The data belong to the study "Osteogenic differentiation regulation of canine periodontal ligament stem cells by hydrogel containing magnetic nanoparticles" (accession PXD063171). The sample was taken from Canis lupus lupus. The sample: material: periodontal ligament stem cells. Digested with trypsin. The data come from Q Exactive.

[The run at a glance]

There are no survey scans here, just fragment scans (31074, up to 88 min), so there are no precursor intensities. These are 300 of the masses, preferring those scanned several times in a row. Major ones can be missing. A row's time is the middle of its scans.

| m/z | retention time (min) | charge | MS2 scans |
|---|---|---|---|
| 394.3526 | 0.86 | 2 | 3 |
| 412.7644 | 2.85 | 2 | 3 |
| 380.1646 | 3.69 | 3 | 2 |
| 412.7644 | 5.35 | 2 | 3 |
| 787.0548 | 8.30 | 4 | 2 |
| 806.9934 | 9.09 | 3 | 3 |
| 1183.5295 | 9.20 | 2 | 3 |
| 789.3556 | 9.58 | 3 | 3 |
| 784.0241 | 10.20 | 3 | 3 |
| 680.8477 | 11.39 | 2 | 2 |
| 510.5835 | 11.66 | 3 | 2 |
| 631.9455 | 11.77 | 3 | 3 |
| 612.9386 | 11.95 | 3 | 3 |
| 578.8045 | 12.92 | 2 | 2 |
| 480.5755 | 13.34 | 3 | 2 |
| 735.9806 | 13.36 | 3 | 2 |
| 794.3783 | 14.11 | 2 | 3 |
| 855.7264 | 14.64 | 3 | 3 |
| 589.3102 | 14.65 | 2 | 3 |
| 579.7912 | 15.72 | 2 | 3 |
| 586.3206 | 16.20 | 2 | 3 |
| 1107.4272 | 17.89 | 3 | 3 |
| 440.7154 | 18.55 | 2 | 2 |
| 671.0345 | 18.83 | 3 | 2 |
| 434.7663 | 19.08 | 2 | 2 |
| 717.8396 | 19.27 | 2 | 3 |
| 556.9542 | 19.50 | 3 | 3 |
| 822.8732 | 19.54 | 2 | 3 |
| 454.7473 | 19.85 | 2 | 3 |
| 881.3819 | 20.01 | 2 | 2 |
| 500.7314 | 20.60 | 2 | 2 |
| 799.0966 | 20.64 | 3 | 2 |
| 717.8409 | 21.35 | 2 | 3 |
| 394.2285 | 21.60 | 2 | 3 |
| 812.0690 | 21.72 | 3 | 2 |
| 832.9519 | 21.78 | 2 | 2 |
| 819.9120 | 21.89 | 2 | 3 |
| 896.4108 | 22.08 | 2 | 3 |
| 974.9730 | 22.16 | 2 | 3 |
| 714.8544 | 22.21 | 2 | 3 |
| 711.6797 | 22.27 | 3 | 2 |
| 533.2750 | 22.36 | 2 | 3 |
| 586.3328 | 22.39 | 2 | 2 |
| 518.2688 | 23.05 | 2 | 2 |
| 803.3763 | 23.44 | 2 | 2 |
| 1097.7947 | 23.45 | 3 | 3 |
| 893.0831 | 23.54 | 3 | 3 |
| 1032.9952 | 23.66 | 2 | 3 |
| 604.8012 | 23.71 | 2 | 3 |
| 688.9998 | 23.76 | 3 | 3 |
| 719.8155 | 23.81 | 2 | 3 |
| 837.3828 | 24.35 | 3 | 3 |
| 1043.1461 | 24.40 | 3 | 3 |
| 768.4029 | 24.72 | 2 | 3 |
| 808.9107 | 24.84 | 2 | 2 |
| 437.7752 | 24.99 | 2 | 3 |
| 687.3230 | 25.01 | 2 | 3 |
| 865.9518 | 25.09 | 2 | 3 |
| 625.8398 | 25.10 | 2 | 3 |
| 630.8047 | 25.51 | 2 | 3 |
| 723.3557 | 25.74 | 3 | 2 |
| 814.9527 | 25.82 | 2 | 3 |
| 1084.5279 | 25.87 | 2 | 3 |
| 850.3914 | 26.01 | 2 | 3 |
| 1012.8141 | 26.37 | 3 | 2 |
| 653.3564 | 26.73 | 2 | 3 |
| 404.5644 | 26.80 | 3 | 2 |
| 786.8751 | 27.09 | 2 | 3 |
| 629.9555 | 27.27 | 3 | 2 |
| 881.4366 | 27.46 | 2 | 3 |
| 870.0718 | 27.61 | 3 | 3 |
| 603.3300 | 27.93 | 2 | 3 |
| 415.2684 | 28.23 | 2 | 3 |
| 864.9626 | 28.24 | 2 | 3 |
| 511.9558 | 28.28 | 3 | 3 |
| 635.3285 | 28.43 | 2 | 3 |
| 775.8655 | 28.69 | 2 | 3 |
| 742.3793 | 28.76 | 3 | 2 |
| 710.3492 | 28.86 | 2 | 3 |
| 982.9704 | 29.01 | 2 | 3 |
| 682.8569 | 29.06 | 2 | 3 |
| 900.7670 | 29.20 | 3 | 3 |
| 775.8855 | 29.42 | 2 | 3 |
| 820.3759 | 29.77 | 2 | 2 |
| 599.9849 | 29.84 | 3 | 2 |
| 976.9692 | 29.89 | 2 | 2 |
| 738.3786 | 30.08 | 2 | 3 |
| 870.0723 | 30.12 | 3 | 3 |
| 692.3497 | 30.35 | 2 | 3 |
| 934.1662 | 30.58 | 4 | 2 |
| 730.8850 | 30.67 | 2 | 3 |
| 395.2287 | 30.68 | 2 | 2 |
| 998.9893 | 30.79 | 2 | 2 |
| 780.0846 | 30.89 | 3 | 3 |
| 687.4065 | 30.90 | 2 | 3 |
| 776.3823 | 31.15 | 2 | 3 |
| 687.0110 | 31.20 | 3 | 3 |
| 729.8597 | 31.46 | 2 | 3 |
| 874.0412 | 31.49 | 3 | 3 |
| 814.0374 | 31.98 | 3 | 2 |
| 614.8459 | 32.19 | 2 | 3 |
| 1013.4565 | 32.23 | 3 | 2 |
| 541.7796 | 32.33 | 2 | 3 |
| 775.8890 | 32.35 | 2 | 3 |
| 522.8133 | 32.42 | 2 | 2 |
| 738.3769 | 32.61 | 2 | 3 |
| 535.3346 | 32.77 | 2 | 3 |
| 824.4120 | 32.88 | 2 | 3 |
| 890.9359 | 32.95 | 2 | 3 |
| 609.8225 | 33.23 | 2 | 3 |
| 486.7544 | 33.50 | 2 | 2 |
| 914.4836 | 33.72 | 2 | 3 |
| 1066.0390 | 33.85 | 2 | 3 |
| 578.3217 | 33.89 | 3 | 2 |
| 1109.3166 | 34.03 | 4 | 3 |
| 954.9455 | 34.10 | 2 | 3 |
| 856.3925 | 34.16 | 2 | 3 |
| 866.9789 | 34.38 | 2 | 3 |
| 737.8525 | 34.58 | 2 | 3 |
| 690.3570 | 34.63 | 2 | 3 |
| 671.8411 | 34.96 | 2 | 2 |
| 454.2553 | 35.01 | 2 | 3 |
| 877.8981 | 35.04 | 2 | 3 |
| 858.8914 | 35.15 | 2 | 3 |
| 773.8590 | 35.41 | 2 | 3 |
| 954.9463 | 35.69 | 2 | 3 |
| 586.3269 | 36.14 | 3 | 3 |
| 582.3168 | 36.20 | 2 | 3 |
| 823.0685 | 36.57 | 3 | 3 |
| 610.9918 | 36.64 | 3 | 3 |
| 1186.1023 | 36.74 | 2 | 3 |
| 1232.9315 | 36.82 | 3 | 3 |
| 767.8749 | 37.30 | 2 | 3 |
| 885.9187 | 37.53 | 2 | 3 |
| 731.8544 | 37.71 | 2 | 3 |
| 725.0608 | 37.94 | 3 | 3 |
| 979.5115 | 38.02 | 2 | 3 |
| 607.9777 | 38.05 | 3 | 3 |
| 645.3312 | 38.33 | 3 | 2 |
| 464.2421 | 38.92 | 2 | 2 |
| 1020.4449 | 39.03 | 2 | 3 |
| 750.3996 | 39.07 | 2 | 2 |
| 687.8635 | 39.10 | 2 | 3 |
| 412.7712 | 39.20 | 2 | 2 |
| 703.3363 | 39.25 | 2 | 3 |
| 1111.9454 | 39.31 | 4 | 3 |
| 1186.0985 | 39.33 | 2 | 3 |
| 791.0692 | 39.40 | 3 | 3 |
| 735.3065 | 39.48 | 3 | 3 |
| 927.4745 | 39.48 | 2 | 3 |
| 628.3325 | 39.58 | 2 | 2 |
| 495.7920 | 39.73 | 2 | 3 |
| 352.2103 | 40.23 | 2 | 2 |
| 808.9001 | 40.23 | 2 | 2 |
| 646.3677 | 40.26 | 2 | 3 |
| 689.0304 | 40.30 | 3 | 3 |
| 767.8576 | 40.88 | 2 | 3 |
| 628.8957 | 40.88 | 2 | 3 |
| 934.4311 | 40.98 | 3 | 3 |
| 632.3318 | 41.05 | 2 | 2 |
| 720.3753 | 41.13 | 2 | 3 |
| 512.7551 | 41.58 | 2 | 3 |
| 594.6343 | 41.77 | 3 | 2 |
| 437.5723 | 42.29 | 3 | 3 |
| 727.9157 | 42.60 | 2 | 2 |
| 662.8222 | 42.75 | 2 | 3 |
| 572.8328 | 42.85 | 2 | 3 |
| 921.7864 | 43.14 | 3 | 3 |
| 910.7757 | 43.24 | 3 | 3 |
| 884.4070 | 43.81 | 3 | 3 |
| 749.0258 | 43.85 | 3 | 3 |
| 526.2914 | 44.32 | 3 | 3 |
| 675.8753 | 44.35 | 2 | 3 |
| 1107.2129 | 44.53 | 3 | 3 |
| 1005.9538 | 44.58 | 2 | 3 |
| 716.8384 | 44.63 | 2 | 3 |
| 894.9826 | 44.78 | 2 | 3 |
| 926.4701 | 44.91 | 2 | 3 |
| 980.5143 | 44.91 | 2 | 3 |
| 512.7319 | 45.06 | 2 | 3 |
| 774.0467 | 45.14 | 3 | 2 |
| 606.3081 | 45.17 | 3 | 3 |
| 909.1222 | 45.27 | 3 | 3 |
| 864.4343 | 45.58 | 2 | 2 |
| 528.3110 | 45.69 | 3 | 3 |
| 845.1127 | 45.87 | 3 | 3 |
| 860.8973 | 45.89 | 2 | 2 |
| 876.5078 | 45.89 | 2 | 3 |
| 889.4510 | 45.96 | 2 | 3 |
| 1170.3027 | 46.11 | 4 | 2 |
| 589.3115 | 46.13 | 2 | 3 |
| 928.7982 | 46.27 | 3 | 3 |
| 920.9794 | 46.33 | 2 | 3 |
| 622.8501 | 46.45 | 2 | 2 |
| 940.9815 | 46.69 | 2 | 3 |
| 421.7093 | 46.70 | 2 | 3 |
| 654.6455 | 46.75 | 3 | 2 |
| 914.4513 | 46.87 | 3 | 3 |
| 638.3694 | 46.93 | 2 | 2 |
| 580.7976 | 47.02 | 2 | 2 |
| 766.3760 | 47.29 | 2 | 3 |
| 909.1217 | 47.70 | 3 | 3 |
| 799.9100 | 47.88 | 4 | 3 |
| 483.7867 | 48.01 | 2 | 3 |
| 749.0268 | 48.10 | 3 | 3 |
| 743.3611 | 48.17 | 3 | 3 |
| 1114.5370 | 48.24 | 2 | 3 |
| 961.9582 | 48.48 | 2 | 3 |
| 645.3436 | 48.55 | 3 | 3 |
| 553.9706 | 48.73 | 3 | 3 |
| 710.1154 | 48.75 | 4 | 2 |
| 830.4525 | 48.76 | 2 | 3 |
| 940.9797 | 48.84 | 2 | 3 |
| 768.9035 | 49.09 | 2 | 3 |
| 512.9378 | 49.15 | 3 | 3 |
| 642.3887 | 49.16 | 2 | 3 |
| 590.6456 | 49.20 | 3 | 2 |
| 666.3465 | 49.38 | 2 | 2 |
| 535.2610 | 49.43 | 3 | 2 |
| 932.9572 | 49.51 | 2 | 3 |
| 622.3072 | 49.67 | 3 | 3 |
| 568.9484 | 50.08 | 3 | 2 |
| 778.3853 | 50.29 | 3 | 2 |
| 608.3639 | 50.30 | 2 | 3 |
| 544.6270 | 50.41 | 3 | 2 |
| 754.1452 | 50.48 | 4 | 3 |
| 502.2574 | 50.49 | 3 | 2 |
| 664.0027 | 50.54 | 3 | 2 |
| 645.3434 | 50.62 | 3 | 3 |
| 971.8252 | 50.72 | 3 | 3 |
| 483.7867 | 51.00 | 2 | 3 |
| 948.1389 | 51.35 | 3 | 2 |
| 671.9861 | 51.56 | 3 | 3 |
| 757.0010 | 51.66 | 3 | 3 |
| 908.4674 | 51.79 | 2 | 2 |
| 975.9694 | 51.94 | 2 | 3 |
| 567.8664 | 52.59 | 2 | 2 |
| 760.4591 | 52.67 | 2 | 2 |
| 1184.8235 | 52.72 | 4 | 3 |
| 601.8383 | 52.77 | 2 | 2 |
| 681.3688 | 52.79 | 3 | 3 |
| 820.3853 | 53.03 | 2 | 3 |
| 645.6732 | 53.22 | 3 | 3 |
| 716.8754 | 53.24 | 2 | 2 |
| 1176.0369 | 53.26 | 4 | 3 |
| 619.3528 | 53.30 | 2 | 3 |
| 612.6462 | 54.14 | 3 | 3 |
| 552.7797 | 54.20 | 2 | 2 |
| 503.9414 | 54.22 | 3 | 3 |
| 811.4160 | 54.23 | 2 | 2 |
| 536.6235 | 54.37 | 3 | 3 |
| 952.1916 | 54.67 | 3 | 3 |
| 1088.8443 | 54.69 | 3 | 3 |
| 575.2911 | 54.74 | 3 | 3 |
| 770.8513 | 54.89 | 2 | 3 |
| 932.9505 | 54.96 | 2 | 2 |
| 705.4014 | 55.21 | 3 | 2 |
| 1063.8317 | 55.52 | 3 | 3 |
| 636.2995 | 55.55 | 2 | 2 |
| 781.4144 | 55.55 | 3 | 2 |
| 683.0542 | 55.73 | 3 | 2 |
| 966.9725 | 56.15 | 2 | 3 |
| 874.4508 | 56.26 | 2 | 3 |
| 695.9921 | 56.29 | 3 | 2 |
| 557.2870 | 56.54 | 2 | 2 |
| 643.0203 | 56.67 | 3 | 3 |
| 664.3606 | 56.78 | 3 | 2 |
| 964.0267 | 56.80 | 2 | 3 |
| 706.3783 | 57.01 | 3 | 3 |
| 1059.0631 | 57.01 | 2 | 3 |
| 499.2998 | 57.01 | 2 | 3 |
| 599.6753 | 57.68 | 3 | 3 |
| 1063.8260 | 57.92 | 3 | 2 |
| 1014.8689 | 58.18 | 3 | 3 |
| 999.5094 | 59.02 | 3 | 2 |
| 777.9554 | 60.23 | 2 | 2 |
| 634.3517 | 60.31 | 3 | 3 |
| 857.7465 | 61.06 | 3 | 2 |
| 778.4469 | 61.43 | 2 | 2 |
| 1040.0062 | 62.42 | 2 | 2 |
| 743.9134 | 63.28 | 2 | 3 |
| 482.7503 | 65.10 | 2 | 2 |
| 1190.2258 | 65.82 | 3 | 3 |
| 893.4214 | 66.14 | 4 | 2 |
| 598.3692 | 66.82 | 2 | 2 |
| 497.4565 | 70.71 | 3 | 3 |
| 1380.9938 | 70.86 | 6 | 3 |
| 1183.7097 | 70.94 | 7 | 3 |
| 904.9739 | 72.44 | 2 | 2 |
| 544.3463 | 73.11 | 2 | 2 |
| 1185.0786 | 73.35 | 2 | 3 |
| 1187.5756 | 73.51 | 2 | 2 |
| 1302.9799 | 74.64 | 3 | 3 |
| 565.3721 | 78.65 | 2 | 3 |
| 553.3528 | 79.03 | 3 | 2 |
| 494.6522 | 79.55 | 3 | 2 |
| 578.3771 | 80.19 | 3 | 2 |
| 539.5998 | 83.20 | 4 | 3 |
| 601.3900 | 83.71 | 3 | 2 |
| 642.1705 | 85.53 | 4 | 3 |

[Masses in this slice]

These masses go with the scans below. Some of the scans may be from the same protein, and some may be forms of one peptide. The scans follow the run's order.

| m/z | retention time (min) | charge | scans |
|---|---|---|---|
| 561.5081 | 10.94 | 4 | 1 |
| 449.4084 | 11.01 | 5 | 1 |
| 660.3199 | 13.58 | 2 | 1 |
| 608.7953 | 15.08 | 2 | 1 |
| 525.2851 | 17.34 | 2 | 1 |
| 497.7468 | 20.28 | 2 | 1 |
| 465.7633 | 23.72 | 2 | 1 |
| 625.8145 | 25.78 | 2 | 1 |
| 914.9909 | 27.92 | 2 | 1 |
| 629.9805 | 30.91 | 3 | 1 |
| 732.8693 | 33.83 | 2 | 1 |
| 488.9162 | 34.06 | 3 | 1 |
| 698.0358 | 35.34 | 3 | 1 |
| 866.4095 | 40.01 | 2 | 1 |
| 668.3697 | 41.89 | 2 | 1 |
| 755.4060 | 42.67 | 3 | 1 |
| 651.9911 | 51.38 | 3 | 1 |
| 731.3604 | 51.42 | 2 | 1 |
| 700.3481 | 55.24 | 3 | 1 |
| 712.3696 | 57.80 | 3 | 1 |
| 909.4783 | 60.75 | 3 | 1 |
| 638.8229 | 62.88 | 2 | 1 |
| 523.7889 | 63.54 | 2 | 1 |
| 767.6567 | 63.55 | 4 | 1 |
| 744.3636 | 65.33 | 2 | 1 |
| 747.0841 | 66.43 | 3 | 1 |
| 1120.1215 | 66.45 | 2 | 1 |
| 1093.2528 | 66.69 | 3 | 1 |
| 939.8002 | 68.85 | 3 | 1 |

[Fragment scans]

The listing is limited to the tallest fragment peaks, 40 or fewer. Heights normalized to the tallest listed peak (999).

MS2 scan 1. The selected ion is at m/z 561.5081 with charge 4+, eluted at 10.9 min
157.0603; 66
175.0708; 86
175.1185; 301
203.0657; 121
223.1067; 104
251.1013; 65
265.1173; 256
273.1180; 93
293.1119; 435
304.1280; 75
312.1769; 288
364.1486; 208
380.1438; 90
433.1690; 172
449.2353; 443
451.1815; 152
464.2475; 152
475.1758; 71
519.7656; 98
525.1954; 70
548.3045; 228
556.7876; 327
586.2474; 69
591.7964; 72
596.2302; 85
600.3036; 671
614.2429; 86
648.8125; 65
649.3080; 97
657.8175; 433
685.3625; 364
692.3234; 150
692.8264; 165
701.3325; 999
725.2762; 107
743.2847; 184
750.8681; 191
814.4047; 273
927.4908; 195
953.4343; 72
Call: YEASYEVSDSGQLEHVHHR [0.99]
Protein: ATP-dependent 6-phosphofructokinase (PFKP, A0A8P0SB20)
Annotation:
- 701.33: y12^2+
- 600.30: y10^2+
- 449.24: y3
- 293.11: b2
- 657.82: y11^2+
- 685.36: y5
- 556.79: y9^2+
- 175.12: y1
- 312.18: y2
- 814.40: y6
- 265.12: a2
- 548.30: y4
- 364.15: b3
- 927.49: y7
- 750.87: y13^2+
- 743.28: b6
- 433.17: b4-18
- 692.83: y12-17^2+
- 451.18: b4
- 464.25: y7^2+
- 692.32: y12-18^2+
- 203.07: internal SD
- 725.28: b6-18
- 223.11: internal SY-28
- 519.77: y8-17^2+
- 649.31: y11-17^2+
- 273.12: internal SGQ
- 380.14: internal SYE
- 614.24: b5
- 175.07: internal SD-28
- 596.23: b5-18
- 591.80: y10-17^2+
- 586.25: a5
- 251.10: internal SY
- 648.81: y11-18^2+

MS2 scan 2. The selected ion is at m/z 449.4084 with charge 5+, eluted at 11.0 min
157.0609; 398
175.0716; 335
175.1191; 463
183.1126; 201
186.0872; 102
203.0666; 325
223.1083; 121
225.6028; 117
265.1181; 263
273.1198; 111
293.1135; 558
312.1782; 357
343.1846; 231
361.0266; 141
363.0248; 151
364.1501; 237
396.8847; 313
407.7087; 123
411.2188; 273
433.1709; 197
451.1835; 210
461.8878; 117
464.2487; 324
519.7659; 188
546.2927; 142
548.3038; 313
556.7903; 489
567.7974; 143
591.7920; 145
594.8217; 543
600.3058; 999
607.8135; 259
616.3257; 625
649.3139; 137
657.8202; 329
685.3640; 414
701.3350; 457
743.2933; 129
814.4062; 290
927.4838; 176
Same neutral mass as scan 1, at another charge and at about the same time. Recurring here: that scan's y5, y6, y7, y7^2+, y9^2+, y10^2+, y11^2+ and y12^2+.
Call: YEASYEVSDSGQLEHVHHR [0.99]
Protein: ATP-dependent 6-phosphofructokinase (PFKP, A0A8P0SB20)
Annotation:
- 600.31: y10^2+
- 293.11: b2
- 556.79: y9^2+
- 175.12: y1
- 701.34: y12^2+
- 685.36: y5
- 312.18: y2
- 175.07: internal SD-28
- 657.82: y11^2+
- 203.07: internal SD
- 464.25: y7^2+
- 548.30: y4
- 814.41: y6
- 265.12: a2
- 364.15: b3
- 343.18: y5^2+
- 451.18: b4
- 433.17: b4-18
- 519.77: y8-17^2+
- 927.48: y7
- 591.79: y10-17^2+
- 743.29: b6
- 407.71: y6^2+
- 273.12: internal SGQ
- 186.09: internal GQ

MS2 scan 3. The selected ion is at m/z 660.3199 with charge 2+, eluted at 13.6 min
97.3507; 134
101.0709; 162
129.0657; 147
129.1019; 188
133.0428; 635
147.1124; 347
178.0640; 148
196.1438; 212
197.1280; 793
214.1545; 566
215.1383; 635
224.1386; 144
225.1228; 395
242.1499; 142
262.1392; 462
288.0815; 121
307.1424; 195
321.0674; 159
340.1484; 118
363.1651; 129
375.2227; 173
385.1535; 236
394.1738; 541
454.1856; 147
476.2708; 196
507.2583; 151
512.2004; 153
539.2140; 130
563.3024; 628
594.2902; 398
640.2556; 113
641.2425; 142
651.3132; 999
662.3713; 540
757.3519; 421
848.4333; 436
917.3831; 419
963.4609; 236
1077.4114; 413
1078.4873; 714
Call: QLDDGEVSTIDK [0.99]
Protein: Prolyl 4-hydroxylase subunit alpha-1 (P4HA1, A0A8C0PSC4)
Annotation:
- 651.31: prec-18^2+
- 197.13: internal TI-18
- 1078.49: y10
- 215.14: internal TI
- 563.30: y5
- 214.15: a2
- 662.37: y6
- 262.14: y2
- 848.43: y8
- 225.12: b2-17
- 147.11: y1
- 963.46: y9
- 476.27: y4
- 129.10: y1-18
- 375.22: y3
- 101.07: a1
- 512.20: b5-17
- 224.14: b2-18
- 242.15: b2
- 641.24: b6-17
- 288.08: internal DDG
- 340.15: b3-17
- 640.26: b6-18

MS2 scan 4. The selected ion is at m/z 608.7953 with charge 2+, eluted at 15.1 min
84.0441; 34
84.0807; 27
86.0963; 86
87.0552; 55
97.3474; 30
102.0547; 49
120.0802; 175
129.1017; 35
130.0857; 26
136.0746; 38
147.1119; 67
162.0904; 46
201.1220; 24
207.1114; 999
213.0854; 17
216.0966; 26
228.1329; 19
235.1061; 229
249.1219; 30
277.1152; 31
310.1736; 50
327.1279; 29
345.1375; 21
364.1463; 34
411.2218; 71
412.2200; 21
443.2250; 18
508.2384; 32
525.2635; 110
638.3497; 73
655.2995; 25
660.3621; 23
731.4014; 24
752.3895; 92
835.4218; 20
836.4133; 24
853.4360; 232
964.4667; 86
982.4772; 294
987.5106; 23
Call: SFETNLNTYK [0.99]
Protein: ATP-dependent 6-phosphofructokinase (PFKP, A0A8P0SB20)
Annotation:
- 207.11: a2
- 982.48: y8
- 853.44: y7
- 235.11: b2
- 120.08: immonium F
- 525.26: y4
- 752.39: y6
- 86.10: immonium L/I
- 964.47: y8-18
- 638.35: y5
- 411.22: y3
- 147.11: y1
- 87.06: immonium N
- 310.17: y2
- 102.05: immonium E
- 136.07: immonium Y
- 129.10: y1-18
- 84.04: immonium E-18
- 364.15: b3
- 508.24: y4-17
- 277.12: internal FE
- 249.12: internal FE-28
- 327.13: internal ETN-18
- 84.08: immonium K-17
- 130.09: y1-17
- 216.10: internal TN
- 836.41: y7-17
- 345.14: internal ETN
- 835.42: y7-18
- 228.13: internal NL
- 443.23: internal TNLN

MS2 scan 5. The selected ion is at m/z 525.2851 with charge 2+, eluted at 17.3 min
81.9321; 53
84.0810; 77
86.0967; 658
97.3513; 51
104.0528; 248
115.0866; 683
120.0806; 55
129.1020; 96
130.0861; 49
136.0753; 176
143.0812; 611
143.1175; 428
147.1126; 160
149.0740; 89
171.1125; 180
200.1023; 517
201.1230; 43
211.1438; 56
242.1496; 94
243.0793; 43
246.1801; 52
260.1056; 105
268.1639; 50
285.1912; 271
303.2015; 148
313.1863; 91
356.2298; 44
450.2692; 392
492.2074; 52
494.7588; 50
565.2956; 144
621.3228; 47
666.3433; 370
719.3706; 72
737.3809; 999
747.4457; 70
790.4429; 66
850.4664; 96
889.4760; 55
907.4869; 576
Call: AAGLATDFGVK [0.99]
Protein: Plasminogen activator inhibitor 1 (SERPINE1, A0A8C0SB04)
Annotation:
- 737.38: y7
- 115.09: a2
- 86.10: immonium L/I
- 143.08: b2
- 907.49: y9
- 200.10: b3
- 143.12: internal GL-28
- 450.27: y4
- 666.34: y6
- 285.19: y3-18
- 171.11: internal GL
- 147.11: y1
- 303.20: y3
- 565.30: y5
- 850.47: y8
- 129.10: y1-18
- 242.15: internal AGL
- 313.19: b4
- 84.08: immonium K-17
- 719.37: y7-18
- 889.48: y9-18
- 120.08: immonium F
- 246.18: y2
- 130.09: y1-17

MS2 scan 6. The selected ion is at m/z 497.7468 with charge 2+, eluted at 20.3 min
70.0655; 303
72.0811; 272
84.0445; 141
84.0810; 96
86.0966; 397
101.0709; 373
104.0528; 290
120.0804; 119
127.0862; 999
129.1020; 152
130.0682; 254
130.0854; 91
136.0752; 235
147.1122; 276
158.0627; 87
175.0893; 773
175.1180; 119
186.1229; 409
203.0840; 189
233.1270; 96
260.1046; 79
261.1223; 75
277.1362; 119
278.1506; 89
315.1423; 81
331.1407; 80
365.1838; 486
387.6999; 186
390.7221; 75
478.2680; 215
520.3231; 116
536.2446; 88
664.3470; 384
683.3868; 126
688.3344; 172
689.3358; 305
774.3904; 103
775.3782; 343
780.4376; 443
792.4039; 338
Call: AMQWISMK [0.99]
Protein: ATP-dependent 6-phosphofructokinase (PFKP, A0A8P0SB20)
Annotation:
- 175.09: a2
- 365.18: y3
- 86.10: immonium L/I
- 664.35: y5
- 101.07: immonium Q
- 775.38: y6-17
- 792.40: y6
- 104.05: immonium M
- 147.11: y1
- 478.27: y4
- 203.08: b2
- 387.70: y6-18^2+
- 129.10: y1-18
- 84.04: immonium Q-17
- 774.39: y6-18
- 84.08: immonium K-17
- 130.09: y1-17
- 278.15: y2
- 315.14: internal QW
- 331.14: b3
- 260.10: internal MQ
- 261.12: y2-17

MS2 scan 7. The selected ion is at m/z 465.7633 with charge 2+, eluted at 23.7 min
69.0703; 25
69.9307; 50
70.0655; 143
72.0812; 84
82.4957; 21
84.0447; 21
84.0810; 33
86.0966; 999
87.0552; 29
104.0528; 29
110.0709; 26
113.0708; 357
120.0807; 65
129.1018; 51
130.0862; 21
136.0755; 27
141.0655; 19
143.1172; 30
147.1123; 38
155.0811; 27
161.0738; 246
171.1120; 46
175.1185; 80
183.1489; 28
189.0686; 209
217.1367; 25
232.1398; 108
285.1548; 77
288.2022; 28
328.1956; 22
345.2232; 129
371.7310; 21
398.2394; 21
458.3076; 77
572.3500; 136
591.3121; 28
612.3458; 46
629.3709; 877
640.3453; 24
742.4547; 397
Call: GMIGNLLGR [0.99]
Protein: Plasminogen activator inhibitor 1 (SERPINE1, A0A8C0SB04)
Annotation:
- 86.10: immonium L/I
- 629.37: y6
- 742.45: y7
- 161.07: a2
- 189.07: b2
- 572.35: y5
- 345.22: y3
- 232.14: y2
- 175.12: y1
- 458.31: y4
- 285.15: internal IGN
- 171.11: internal IG
- 612.35: y6-17
- 143.12: internal IG-28
- 104.05: immonium M
- 87.06: immonium N
- 328.20: y3-17
- 398.24: internal IGNL
- 371.73: y7^2+

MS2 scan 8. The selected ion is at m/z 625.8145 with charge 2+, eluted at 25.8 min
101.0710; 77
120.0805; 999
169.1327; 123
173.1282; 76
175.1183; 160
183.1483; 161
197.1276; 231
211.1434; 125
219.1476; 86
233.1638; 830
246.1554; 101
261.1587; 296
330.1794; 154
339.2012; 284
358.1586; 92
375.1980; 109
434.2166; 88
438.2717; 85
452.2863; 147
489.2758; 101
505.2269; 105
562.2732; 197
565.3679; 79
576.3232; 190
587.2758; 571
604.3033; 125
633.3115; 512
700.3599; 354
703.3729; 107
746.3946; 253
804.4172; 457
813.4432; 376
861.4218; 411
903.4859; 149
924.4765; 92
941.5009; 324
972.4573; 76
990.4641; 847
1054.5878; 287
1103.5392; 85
Call: FLEDIAQQMR [0.99]
Protein: ATP-dependent 6-phosphofructokinase (PFKP, A0A8P0SB20)
Annotation:
- 120.08: immonium F
- 990.46: y8
- 233.16: a2
- 633.31: y5
- 861.42: y7
- 261.16: b2
- 746.39: y6
- 562.27: y4
- 175.12: y1
- 505.23: b4
- 358.16: internal LED
- 434.22: y3
- 1103.54: y9
- 101.07: immonium Q
- 972.46: y8-18
Probably mixed in: VPLQLLPDEAR (2+, m/z 625.86): b2 197.13, y2 246.16, y3 375.20, b4 438.27, y5 587.28, y6 700.36, y7 813.44, y8 941.50, y9 1054.59

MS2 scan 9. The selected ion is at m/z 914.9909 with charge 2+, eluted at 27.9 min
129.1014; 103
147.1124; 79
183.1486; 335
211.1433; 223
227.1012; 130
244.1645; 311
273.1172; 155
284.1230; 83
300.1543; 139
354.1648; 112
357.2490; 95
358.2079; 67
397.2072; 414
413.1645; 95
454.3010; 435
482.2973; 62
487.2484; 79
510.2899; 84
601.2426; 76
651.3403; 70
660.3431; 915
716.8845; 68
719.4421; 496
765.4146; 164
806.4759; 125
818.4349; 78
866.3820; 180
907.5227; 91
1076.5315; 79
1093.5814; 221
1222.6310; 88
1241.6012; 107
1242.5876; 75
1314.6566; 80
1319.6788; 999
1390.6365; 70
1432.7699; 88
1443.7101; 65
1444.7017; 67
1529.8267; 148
Call: ADIPLPEGETSPPAPPLK [0.99]
Protein: V-type proton ATPase subunit a (ATP6V0A2, A0A8C0TK26)
Annotation:
- 1319.68: y13
- 660.34: y13^2+
- 719.44: y7
- 454.30: y4
- 397.21: b4
- 183.15: internal IP-28
- 211.14: internal IP
- 1093.58: y11
- 765.41: y15^2+
- 1529.83: y15
- 300.15: b3
- 227.10: internal PE
- 806.48: y8
- 129.10: y1-18
- 413.16: internal PEGE
- 357.25: y3
- 907.52: y9
- 1222.63: y12
- 1432.77: y14
- 510.29: b5
- 284.12: internal PEG
- 147.11: y1
- 601.24: internal PEGETS
- 651.34: y13-18^2+
- 716.88: y14^2+
- 482.30: a5

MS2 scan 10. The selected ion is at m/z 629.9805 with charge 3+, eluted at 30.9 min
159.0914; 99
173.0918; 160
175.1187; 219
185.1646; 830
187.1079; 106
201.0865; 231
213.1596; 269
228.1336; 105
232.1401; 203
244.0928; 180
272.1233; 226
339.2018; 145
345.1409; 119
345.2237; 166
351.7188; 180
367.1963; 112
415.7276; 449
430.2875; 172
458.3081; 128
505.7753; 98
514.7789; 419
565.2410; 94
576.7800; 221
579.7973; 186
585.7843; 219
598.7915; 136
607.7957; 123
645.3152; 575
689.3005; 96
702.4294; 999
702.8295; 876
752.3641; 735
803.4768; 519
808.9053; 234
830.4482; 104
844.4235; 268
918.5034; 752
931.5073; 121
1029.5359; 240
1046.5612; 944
Call: EAALVDMVNDGVEDVRR [0.99]
Protein: Glutathione S-transferase (A0A8C0P1X5)
Annotation:
- 702.83: y12^2+
- 752.36: y13^2+
- 645.32: y11^2+
- 415.73: y7^2+
- 844.42: y15^2+
- 808.91: y14^2+
- 201.09: b2
- 272.12: b3
- 175.12: y1
- 579.80: y10^2+
- 430.29: y3
- 173.09: a2
- 367.20: b4-18
- 830.45: y7

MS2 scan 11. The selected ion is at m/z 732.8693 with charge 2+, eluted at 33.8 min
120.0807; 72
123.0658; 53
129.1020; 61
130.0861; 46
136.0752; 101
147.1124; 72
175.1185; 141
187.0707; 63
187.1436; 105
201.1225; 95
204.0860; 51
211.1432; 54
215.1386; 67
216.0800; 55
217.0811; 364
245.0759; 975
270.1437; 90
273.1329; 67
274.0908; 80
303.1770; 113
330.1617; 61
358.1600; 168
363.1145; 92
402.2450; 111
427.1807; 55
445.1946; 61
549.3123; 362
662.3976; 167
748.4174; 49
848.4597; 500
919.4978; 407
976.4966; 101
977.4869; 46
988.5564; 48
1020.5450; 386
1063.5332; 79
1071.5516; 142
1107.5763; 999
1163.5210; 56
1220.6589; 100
Call: DEISTADAIFVQR [0.99]
Protein: Plasminogen activator inhibitor 1 (SERPINE1, A0A8C0SB04)
Annotation:
- 1107.58: y10
- 245.08: b2
- 848.46: y7
- 919.50: y8
- 1020.55: y9
- 217.08: a2
- 549.31: y4
- 358.16: b3
- 662.40: y5
- 175.12: y1
- 303.18: y2
- 402.25: y3
- 1220.66: y11
- 201.12: internal IS
- 120.08: immonium F
- 187.07: internal AD
- 330.16: a3
- 445.19: b4
- 427.18: b4-18

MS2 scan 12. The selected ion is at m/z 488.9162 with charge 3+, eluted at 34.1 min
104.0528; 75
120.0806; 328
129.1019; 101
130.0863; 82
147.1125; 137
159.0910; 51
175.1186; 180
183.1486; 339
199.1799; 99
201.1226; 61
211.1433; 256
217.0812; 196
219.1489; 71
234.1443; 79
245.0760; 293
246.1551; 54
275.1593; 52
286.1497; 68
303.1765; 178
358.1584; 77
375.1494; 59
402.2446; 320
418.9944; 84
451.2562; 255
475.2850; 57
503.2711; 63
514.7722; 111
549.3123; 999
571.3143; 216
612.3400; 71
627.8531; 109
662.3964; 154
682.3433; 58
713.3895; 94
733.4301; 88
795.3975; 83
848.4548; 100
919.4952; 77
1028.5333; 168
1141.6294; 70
The same neutral mass as scan 11, in a different charge state and at about the same time. The peaks in common include scan 11's b3, y1, y2, y3, y4, y5, y7 and y8.
Call: DEISTADAIFVQR [0.99]
Protein: Plasminogen activator inhibitor 1 (SERPINE1, A0A8C0SB04)
Annotation:
- 549.31: y4
- 120.08: immonium F
- 402.24: y3
- 245.08: b2
- 217.08: a2
- 175.12: y1
- 303.18: y2
- 662.40: y5
- 848.45: y7
- 733.43: y6
- 919.50: y8
- 358.16: b3
- 286.15: y2-17
- 201.12: internal IS
- 375.15: internal STAD
- 275.16: y4^2+
Probably mixed in: IPLLSDLTHQISK (3+, m/z 488.95): y1 147.11, b2 211.14, y2 234.14, y4 475.29, y5 612.34, y6 713.39, y9 1028.53

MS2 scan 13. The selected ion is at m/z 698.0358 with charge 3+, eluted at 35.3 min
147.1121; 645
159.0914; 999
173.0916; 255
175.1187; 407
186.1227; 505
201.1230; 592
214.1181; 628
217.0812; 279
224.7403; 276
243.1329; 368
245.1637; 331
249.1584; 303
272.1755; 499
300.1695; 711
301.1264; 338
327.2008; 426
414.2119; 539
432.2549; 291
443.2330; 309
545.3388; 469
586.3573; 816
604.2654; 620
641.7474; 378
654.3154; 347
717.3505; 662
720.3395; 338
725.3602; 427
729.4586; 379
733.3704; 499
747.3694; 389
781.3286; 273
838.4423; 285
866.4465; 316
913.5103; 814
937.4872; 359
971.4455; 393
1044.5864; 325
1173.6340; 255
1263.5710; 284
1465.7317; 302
Call: IEVNESGTVASSSTAIIVSAR picked at isotope +1 [0.90]
Protein: Plasminogen activator inhibitor 1 (SERPINE1, A0A8C0SB04)
Annotation:
- 545.34: y5
- 175.12: y1
- 729.46: y7
- 243.13: b2
- 866.45: y18-18^2+
- 432.25: y4

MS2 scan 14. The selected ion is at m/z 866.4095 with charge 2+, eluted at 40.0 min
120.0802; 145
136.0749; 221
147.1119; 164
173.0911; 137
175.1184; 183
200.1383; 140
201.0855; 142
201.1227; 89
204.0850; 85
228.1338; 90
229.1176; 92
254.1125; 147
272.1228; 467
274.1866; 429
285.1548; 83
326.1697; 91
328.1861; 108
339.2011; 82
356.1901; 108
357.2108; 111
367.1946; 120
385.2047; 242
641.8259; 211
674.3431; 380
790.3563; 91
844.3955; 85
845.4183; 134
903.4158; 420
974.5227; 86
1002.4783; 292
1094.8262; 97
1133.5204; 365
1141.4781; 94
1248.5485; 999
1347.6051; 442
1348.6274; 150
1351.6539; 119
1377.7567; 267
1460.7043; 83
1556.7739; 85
Against scan 10, this peptide measures about 156.12 Da lighter. The peaks in common include scan 10's b2, b3 and y1. Moved by the same mass: scan 10's y7 to 674.34 (y6 here).
Call: EAALVDMVNDGVEDVR [0.90]
Protein: Glutathione S-transferase (A0A8C0P1X5)
Annotation:
- 1248.55: y11
- 272.12: b3
- 1347.61: y12
- 274.19: y2
- 903.42: y8
- 674.34: y6
- 1133.52: y10
- 1002.48: y9
- 385.20: b4
- 175.12: y1
- 254.11: b3-18
- 201.09: b2
- 173.09: a2
- 367.19: b4-18
- 357.21: a4
- 328.19: internal LVD
- 229.12: internal VE
- 201.12: internal VE-28
- 1460.70: y13

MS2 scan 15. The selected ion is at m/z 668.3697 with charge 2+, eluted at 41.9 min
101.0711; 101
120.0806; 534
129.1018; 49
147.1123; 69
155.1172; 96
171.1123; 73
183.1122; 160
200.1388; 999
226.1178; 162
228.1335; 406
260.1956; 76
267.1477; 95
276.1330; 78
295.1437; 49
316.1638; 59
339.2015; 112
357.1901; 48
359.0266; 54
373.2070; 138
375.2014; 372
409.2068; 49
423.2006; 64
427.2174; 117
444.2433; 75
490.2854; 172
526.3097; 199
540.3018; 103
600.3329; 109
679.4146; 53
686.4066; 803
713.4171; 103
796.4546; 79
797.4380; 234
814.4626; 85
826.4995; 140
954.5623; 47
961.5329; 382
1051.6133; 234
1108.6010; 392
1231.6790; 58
Call: NLFFQPVTELK [0.99]
Protein: ATP-dependent 6-phosphofructokinase (PFKP, A0A8P0SB20)
Annotation:
- 200.14: a2
- 686.41: y6
- 120.08: immonium F
- 228.13: b2
- 1108.60: y9
- 961.53: y8
- 375.20: b3
- 797.44: y7-17
- 490.29: y4
- 226.12: internal QP
- 427.22: internal PVTE
- 540.30: internal PVTEL
- 101.07: immonium Q
- 267.15: internal FF-28
- 814.46: y7
- 796.45: y7-18
- 276.13: internal FQ
- 260.20: y2
- 147.11: y1
- 423.20: internal FFQ
- 129.10: y1-18
- 295.14: internal FF
- 357.19: b3-18

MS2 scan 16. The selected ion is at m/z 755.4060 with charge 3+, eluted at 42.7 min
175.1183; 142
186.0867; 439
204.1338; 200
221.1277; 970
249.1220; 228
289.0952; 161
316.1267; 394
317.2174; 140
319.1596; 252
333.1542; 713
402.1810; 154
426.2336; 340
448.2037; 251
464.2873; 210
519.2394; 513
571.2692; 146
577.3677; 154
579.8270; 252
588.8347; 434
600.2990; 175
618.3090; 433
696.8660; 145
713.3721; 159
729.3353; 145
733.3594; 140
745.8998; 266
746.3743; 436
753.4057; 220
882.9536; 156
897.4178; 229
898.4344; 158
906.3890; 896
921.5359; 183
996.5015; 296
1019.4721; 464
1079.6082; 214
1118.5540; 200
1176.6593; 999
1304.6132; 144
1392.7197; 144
Call: GITNLC[+57.0215]VIGGDGSLTGANIFRK picked at isotope +1 [0.60]
Protein: ATP-dependent 6-phosphofructokinase (PFKP, A0A8P0SB20), if the peptide is right
Annotation:
- 753.41: y15^2+
- 882.95: y17^2+
- 696.87: y14^2+
- 1392.72: y14

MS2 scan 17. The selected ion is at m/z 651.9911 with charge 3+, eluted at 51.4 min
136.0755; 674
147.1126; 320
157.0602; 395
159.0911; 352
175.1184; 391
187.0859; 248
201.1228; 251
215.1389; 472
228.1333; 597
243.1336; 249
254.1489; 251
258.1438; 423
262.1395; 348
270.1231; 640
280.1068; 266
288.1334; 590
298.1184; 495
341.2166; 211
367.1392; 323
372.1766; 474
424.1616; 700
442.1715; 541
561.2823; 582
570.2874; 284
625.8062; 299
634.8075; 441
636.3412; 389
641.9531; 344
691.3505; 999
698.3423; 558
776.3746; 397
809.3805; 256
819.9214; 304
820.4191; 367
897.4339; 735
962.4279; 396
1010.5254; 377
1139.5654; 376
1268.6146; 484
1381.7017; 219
Call: EWSGLLEELAQHGEIDK [0.99]
Protein: ATP-dependent 6-phosphofructokinase (PFKP, A0A8P0SB20)
Annotation:
- 691.35: y12^2+
- 897.43: y8
- 288.13: a2
- 561.28: y5
- 698.34: y6
- 442.17: b4-18
- 298.12: b2-18
- 1268.61: y11
- 372.18: internal LEE
- 215.14: internal LE-28
- 634.81: y11^2+
- 258.14: internal SGL
- 1010.53: y9
- 1139.57: y10
- 820.42: y15^2+ 13C
- 159.09: immonium W
- 262.14: y2
- 147.11: y1
- 819.92: y15^2+
- 625.81: y11-18^2+
- 570.29: y10^2+
- 809.38: y7-17
- 243.13: internal LE
- 1381.70: y12

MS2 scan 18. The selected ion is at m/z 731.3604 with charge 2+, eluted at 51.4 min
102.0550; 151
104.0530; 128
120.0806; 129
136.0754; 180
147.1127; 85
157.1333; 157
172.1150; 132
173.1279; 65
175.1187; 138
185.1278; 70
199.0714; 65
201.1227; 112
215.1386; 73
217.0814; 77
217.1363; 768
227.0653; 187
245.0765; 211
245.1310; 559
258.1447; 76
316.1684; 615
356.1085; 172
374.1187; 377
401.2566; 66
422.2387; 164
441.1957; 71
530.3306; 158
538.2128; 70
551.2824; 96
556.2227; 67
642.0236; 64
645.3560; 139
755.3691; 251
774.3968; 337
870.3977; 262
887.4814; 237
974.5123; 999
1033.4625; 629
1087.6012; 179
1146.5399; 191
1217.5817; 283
Call: MLAIYDGFEGFAK [0.99]
Protein: ATP-dependent 6-phosphofructokinase (PFKP, A0A8P0SB20)
Annotation:
- 217.14: a2
- 1033.46: y9
- 316.17: b3
- 245.13: b2
- 1217.58: y11
- 870.40: y8
- 755.37: y7
- 1146.54: y10
- 136.08: immonium Y
- 422.24: y4
- 157.13: internal LA-28
- 102.06: immonium E
- 120.08: immonium F
- 104.05: immonium M
- 201.12: y2-17
- 551.28: y5
- 147.11: y1
- 185.13: internal LA

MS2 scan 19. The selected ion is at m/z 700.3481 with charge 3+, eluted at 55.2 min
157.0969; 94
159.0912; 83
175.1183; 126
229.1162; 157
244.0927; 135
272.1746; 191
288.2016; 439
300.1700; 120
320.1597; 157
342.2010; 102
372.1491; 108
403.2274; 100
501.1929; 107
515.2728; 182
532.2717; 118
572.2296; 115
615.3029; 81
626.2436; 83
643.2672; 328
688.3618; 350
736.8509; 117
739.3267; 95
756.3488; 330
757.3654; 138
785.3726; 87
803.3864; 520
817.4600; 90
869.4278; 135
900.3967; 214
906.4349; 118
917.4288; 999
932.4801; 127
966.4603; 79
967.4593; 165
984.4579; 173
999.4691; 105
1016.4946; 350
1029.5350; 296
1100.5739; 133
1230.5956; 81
Call: DQQEAALLDVVNDGVEDLR [0.99]
Protein: a variant or close relative of Glutathione S-transferase (A0A8C0P1X5)
Annotation:
- 917.43: y8
- 803.39: y7
- 288.20: y2
- 688.36: y6
- 1016.49: y9
- 756.35: b7
- 643.27: b6
- 900.40: y8-17
- 984.46: b9
- 229.12: internal LD
- 244.09: b2
- 869.43: b8
- 175.12: y1
- 532.27: y4
- 572.23: b5
- 372.15: b3
- 501.19: b4
- 999.47: y9-17
- 342.20: internal LLD
- 403.23: y3
- 739.33: b7-17
- 157.10: internal GV
- 785.37: y7-18
- 626.24: b6-17
- 1230.60: y11
- 966.46: b9-18

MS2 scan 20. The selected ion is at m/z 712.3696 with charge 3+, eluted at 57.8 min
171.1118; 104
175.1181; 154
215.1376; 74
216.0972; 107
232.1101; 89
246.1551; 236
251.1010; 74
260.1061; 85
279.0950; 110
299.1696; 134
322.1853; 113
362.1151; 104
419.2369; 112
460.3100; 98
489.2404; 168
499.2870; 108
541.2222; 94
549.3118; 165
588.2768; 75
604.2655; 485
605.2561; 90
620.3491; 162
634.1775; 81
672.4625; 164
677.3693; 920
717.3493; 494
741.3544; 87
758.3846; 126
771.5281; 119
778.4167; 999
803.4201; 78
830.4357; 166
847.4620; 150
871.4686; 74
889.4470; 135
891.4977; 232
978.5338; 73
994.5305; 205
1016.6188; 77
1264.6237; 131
Call: GITNLC[+57.0215]VIGGDGSLTGANIFR [0.99]
Protein: ATP-dependent 6-phosphofructokinase (PFKP, A0A8P0SB20)
Annotation:
- 778.42: y7
- 677.37: y6
- 891.50: y8
- 549.31: y4
- 620.35: y5
- 175.12: y1
- 299.17: internal ANI
- 1264.62: y13
- 758.38: b7
- 322.19: y2
- 499.29: b5
- 216.10: internal TN
- 171.11: b2
- 232.11: internal C[+57.0215]V-28
- 741.35: b7-17
- 260.11: internal C[+57.0215]V
- 215.14: internal IT
- 871.47: b8
- 978.53: y9

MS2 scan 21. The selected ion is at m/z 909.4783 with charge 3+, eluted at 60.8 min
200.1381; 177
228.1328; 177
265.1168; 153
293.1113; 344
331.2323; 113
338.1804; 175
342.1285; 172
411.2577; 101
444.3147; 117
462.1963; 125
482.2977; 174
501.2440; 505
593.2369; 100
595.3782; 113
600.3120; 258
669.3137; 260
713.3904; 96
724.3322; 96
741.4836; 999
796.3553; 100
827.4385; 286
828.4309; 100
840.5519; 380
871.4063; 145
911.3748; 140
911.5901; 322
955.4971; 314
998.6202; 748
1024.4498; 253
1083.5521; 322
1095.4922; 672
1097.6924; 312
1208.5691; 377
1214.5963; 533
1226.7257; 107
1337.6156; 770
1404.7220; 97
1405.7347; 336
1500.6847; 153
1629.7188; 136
Call: VDIDDHTDLALEYEVSAVPTVLAIK [0.99]
Protein: Thioredoxin, mitochondrial (A0A8C0Q0Q2)
Annotation:
- 741.48: y7
- 1337.62: b12
- 998.62: y10
- 1095.49: b10
- 840.55: y8
- 1208.57: b11
- 293.11: internal EY
- 911.59: y9
- 1097.69: y11
- 669.31: b12^2+
- 1024.45: b9
- 482.30: internal PTVLA
- 1500.68: b13
- 265.12: internal EY-28
- 911.37: b8
- 1629.72: b14
- 444.31: y4
- 331.23: y3
- 595.38: internal PTVLAI
- 1226.73: y12
- 411.26: internal PTVL
- 796.36: b7

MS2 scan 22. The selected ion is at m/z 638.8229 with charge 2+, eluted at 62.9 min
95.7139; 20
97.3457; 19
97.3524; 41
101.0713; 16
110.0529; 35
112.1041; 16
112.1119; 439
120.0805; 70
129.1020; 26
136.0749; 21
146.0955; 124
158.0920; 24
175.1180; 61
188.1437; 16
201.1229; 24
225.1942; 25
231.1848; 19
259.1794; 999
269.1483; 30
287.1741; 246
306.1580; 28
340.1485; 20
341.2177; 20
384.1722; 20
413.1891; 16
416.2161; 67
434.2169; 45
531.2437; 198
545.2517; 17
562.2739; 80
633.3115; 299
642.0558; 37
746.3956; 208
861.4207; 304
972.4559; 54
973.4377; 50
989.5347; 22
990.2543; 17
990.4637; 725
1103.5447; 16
Against scan 8, the neutral mass is about 26.02 Da heavier. The peaks in common include scan 8's y1, y3, y4, y5, y6, y7, y8 and y9. Shifted by that mass: that scan's b2 to 287.17, b4 to 531.24.
Call: [+26.0157]-FLEDIAQQMR [0.85]
Protein: ATP-dependent 6-phosphofructokinase (PFKP, A0A8P0SB20)
Annotation:
- 259.18: a2
- 990.46: y8
- 861.42: y7
- 633.31: y5
- 287.17: b2
- 746.40: y6
- 531.24: b4
- 146.10: a1
- 562.27: y4
- 120.08: immonium F
- 416.22: b3
- 175.12: y1
- 972.46: y8-18
- 973.44: y8-17
- 434.22: y3
- 306.16: y2
- 158.09: y1-17
- 545.25: y4-17
- 1103.54: y9
- 101.07: immonium Q

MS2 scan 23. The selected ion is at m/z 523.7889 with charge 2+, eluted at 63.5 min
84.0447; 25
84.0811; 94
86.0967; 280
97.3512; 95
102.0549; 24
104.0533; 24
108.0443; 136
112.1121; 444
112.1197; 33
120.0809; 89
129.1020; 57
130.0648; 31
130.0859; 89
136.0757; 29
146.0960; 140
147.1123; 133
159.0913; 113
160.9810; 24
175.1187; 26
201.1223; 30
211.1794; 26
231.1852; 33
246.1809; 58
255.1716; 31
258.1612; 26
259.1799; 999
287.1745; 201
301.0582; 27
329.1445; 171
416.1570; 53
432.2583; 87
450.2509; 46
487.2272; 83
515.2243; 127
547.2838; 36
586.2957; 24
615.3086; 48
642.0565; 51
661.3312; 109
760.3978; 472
Call: [+26.0157]-FIVNDWVK [0.70]
Protein: Plasminogen activator inhibitor 1 (SERPINE1, A0A8C0SB04), if the peptide is right
Annotation:
- 259.18: a2
- 760.40: y6
- 86.10: immonium L/I
- 287.17: b2
- 329.14: internal VND
- 146.10: a1
- 147.11: y1
- 515.22: internal VNDW
- 159.09: immonium W
- 661.33: y5
- 84.08: immonium K-17
- 130.09: y1-17
- 120.08: immonium F
- 432.26: y3
- 246.18: y2
- 129.10: y1-18
- 416.16: internal NDW
- 615.31: b5
- 547.28: y4

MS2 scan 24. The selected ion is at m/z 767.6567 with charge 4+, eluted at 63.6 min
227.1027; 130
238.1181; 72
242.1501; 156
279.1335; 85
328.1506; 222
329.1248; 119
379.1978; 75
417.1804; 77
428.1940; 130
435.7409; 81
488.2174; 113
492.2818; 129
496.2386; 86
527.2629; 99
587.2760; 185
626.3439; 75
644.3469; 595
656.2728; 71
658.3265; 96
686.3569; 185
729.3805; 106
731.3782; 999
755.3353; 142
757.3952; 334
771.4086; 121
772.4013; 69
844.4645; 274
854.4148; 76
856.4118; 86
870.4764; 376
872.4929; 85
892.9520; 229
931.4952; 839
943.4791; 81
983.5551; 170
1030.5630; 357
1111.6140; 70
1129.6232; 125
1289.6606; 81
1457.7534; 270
Call: MGVEAVVALLQATPETPAC[+57.0215]VVSLSGNQAVR [0.99]
Protein: ATP-dependent 6-phosphofructokinase (PFKP, A0A8P0SB20)
Annotation:
- 731.38: y7
- 931.50: y9
- 644.35: y6
- 870.48: b9
- 1030.56: y10
- 757.40: b8
- 844.46: y8
- 1457.75: y14
- 892.95: y17^2+
- 328.15: internal TPE
- 686.36: b7
- 983.56: b10
- 242.15: internal LQ
- 227.10: internal PE
- 428.19: internal PAC[+57.0215]V
- 1129.62: y11
- 488.22: b5
- 729.38: y14^2+
- 527.26: internal PAC[+57.0215]VV
- 496.24: internal PETPA
- 1289.66: y12
- 943.48: y18^2+
- 417.18: b4
- 656.27: internal PETPAC[+57.0215]
- 1111.61: b11

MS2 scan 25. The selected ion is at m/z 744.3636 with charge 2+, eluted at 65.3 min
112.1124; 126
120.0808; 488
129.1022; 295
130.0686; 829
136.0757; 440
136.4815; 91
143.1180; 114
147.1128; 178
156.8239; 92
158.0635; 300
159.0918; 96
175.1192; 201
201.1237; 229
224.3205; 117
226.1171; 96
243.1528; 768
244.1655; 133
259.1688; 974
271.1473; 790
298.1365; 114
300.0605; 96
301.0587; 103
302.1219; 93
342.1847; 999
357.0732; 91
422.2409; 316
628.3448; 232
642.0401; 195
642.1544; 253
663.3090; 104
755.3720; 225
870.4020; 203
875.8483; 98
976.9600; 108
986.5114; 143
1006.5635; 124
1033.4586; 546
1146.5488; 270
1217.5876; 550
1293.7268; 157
Against scan 18, this peptide measures about 26.01 Da heavier. Shared peaks include that scan's y1, y4, y7, y8, y9, y10 and y11.
Call: [+26.0157]-MLAIYDGFEGFAK [0.85]
Protein: ATP-dependent 6-phosphofructokinase (PFKP, A0A8P0SB20)
Annotation:
- 342.18: b3
- 130.07: a1
- 271.15: b2
- 243.15: a2
- 1217.59: y11
- 1033.46: y9
- 120.08: immonium F
- 136.08: immonium Y
- 422.24: y4
- 158.06: b1
- 129.10: y1-18
- 1146.55: y10
- 201.12: y2-17
- 755.37: y7
- 870.40: y8
- 147.11: y1

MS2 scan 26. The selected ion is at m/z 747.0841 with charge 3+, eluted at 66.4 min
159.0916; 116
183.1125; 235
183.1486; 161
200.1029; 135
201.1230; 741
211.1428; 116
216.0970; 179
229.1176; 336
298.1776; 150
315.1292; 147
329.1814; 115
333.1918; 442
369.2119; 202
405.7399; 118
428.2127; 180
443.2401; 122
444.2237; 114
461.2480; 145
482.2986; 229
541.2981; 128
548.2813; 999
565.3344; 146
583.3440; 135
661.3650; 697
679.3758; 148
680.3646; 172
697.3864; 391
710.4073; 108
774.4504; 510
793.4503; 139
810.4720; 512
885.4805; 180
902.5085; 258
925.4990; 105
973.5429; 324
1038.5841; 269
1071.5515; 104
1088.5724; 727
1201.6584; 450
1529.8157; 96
Call: EVPLSALTNILDAQLISQWK [0.99]
Protein: Plasminogen activator inhibitor 1 (SERPINE1, A0A8C0SB04)
Annotation:
- 548.28: y4
- 201.12: a2
- 1088.57: y9
- 661.37: y5
- 774.45: y6
- 1201.66: y10
- 333.19: y2
- 229.12: b2
- 973.54: y8
- 1038.58: b10
- 902.51: y7
- 482.30: internal PLSAL
- 369.21: internal PLSA
- 428.21: internal LDAQ
- 885.48: y7-17
- 216.10: internal TN
- 183.15: internal PL-28
- 298.18: a3
- 315.13: internal DAQ
- 461.25: y3
- 793.45: b8-18
- 200.10: internal AQ
- 583.34: internal PLSALT
- 443.24: y7-17^2+
- 159.09: immonium W
- 211.14: internal PL
- 329.18: internal LTN
- 444.22: y3-17
- 710.41: b7
- 925.50: b9
- 1071.55: y9-17

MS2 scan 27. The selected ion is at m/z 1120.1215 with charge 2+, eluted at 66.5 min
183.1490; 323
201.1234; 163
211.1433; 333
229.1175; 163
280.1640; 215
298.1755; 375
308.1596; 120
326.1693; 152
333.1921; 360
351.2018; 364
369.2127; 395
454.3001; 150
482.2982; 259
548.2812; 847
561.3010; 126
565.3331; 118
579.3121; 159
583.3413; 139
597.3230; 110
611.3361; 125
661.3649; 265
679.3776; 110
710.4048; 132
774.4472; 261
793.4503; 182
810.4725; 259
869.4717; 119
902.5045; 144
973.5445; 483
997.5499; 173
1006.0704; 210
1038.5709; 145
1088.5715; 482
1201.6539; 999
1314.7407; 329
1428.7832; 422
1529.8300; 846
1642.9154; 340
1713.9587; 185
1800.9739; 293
The same neutral mass as scan 26, in a different charge state and at about the same time. The peaks in common include scan 26's y2, y4, y5, y6, y7, y8, y9 and y10.
Call: EVPLSALTNILDAQLISQWK [0.99]
Protein: Plasminogen activator inhibitor 1 (SERPINE1, A0A8C0SB04)
Annotation:
- 1201.65: y10
- 548.28: y4
- 1529.83: y13
- 973.54: y8
- 1088.57: y9
- 1428.78: y12
- 369.21: internal PLSA
- 298.18: a3
- 333.19: y2
- 1642.92: y14
- 211.14: internal PL
- 1314.74: y11
- 183.15: internal PL-28
- 1800.97: y16
- 661.36: y5
- 774.45: y6
- 482.30: internal PLSAL
- 1006.07: y18^2+
- 1713.96: y15
- 793.45: b8-18
- 997.55: y18-17^2+
- 201.12: a2
- 229.12: b2
- 579.31: b6-18
- 326.17: b3
- 1038.57: b10
- 902.50: y7
- 583.34: internal PLSALT
- 710.40: b7
- 308.16: b3-18
- 597.32: b6

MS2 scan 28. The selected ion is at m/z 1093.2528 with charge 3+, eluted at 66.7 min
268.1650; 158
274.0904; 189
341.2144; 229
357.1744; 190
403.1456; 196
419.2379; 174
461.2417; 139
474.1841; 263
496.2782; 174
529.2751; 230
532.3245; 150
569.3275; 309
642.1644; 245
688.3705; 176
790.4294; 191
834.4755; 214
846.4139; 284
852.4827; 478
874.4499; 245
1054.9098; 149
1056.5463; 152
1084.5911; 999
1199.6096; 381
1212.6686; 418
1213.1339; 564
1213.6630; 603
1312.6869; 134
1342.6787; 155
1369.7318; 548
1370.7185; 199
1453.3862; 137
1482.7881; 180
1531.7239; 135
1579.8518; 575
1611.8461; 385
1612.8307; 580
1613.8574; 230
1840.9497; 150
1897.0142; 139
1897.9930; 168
Call: VLQLDPSVPGVFQGPYPLGIDPIWNLATNR picked at isotope +1 [0.90]
Protein: V-type proton ATPase subunit a (ATP6V0A2, A0A8C0TK26)
Annotation:
- 1084.59: y9
- 1579.85: y14
- 1213.13: y22^2+
- 1369.73: y12
- 852.48: b8
- 1199.61: y10
- 569.33: b5
- 874.45: y7
- 529.28: internal PGVFQ
- 341.21: b3
- 834.48: b8-18
- 790.43: y14^2+
- 357.17: internal QLD
- 1482.79: y13
- 688.37: y6
- 496.28: internal PLGID
- 268.17: internal PLG
- 1897.01: y17
- 461.24: y4
- 1312.69: y11

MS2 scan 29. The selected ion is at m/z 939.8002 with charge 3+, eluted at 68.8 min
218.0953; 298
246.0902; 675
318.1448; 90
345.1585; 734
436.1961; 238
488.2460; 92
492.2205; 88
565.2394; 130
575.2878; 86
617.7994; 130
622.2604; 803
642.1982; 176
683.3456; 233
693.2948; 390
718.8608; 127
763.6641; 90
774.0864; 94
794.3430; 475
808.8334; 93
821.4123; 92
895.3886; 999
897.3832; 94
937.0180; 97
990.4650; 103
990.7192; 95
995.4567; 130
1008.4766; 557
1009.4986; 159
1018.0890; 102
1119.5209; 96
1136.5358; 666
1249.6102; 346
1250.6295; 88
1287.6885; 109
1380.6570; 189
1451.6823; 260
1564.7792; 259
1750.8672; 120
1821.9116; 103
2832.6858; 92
Call: NMVFSPYGVASVLAMLQLTTAGETC[+57.0215]R picked at isotope +1 [0.99]
Protein: Plasminogen activator inhibitor 1 (SERPINE1, A0A8C0SB04)
Annotation:
- 895.39: y8
- 622.26: y5
- 345.16: b3
- 246.09: b2
- 1136.54: y10
- 1008.48: y9
- 794.34: y7
- 693.29: y6
- 1249.61: y11
- 218.10: a2
- 1451.68: y13
- 1564.78: y14
- 436.20: y3
- 1380.66: y12
- 995.46: b9
- 565.24: y4
- 1750.87: y16
- 990.47: y9-18
- 1821.91: y17
- 1119.52: y10-17
- 488.25: internal PYGVA
- 318.14: internal PYG
- 492.22: b4

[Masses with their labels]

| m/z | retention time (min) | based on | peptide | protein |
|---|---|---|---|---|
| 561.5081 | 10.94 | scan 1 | YEASYEVSDSGQLEHVHHR | PFKP |
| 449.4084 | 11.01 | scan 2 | YEASYEVSDSGQLEHVHHR | PFKP |
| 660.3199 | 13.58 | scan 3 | QLDDGEVSTIDK | P4HA1 |
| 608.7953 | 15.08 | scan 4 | SFETNLNTYK | PFKP |
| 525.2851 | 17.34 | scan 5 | AAGLATDFGVK | SERPINE1 |
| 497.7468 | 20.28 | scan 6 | AMQWISMK | PFKP |
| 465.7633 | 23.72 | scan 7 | GMIGNLLGR | SERPINE1 |
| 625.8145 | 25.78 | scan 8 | FLEDIAQQMR | PFKP |
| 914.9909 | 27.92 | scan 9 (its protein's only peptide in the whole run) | ADIPLPEGETSPPAPPLK | ATP6V0A2 (rests on one peptide) |
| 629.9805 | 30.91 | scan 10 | EAALVDMVNDGVEDVRR | Glutathione S-transferase (A0A8C0P1X5) |
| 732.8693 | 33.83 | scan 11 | DEISTADAIFVQR | SERPINE1 |
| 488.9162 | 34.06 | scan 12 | DEISTADAIFVQR | SERPINE1 |
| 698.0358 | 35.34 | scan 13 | IEVNESGTVASSSTAIIVSAR picked at isotope +1 | SERPINE1 |
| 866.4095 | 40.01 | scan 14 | EAALVDMVNDGVEDVR | Glutathione S-transferase (A0A8C0P1X5) |
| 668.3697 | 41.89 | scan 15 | NLFFQPVTELK | PFKP |
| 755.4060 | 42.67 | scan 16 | GITNLC[+57.0215]VIGGDGSLTGANIFRK picked at isotope +1 (uncertain) | PFKP, if the peptide is right |
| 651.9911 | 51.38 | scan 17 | EWSGLLEELAQHGEIDK | PFKP |
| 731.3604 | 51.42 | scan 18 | MLAIYDGFEGFAK | PFKP |
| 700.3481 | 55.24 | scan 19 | DQQEAALLDVVNDGVEDLR | a variant or close relative of Glutathione S-transferase (A0A8C0P1X5) |
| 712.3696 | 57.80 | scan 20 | GITNLC[+57.0215]VIGGDGSLTGANIFR | PFKP |
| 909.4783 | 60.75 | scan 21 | VDIDDHTDLALEYEVSAVPTVLAIK | Thioredoxin, mitochondrial (A0A8C0Q0Q2) |
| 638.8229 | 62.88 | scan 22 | [+26.0157]-FLEDIAQQMR | PFKP |
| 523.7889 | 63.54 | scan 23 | [+26.0157]-FIVNDWVK (uncertain) | SERPINE1, if the peptide is right |
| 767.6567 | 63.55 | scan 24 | MGVEAVVALLQATPETPAC[+57.0215]VVSLSGNQAVR | PFKP |
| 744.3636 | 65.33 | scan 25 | [+26.0157]-MLAIYDGFEGFAK | PFKP |
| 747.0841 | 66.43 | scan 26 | EVPLSALTNILDAQLISQWK | SERPINE1 |
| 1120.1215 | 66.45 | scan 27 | EVPLSALTNILDAQLISQWK | SERPINE1 |
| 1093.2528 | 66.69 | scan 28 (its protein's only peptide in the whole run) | VLQLDPSVPGVFQGPYPLGIDPIWNLATNR picked at isotope +1 | ATP6V0A2 (rests on one peptide) |
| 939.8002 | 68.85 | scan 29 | NMVFSPYGVASVLAMLQLTTAGETC[+57.0215]R picked at isotope +1 | SERPINE1 |

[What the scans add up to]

- Scans 1, 2, 4, 6, 8, 15, 17, 18, 20, 22, 24 and 25: 9 peptides of ATP-dependent 6-phosphofructokinase (PFKP, A0A8P0SB20). These scans cover residues 118-138, 140-156, 352-381, 413-422, 470-482, 514-523, 771-778, 829-839 and 867-885 of its 893 residues. Scan 16 may belong here too.
- Scans 5, 7, 11, 12, 13, 26, 27 and 29: 6 peptides of Plasminogen activator inhibitor 1 (SERPINE1, A0A8C0SB04). These scans cover residues 78-88, 101-126, 159-171, 216-224, 314-333 and 396-416 of its 449 residues. Scan 23 may belong here too.
- Scans 9 and 28: 2 peptides of V-type proton ATPase subunit a (ATP6V0A2, A0A8C0TK26). These scans cover residues 75-92 and 514-543 of its 854 residues.
- Scans 10, 14 and 19: 3 peptides of Glutathione S-transferase (A0A8C0P1X5) or of its close relatives.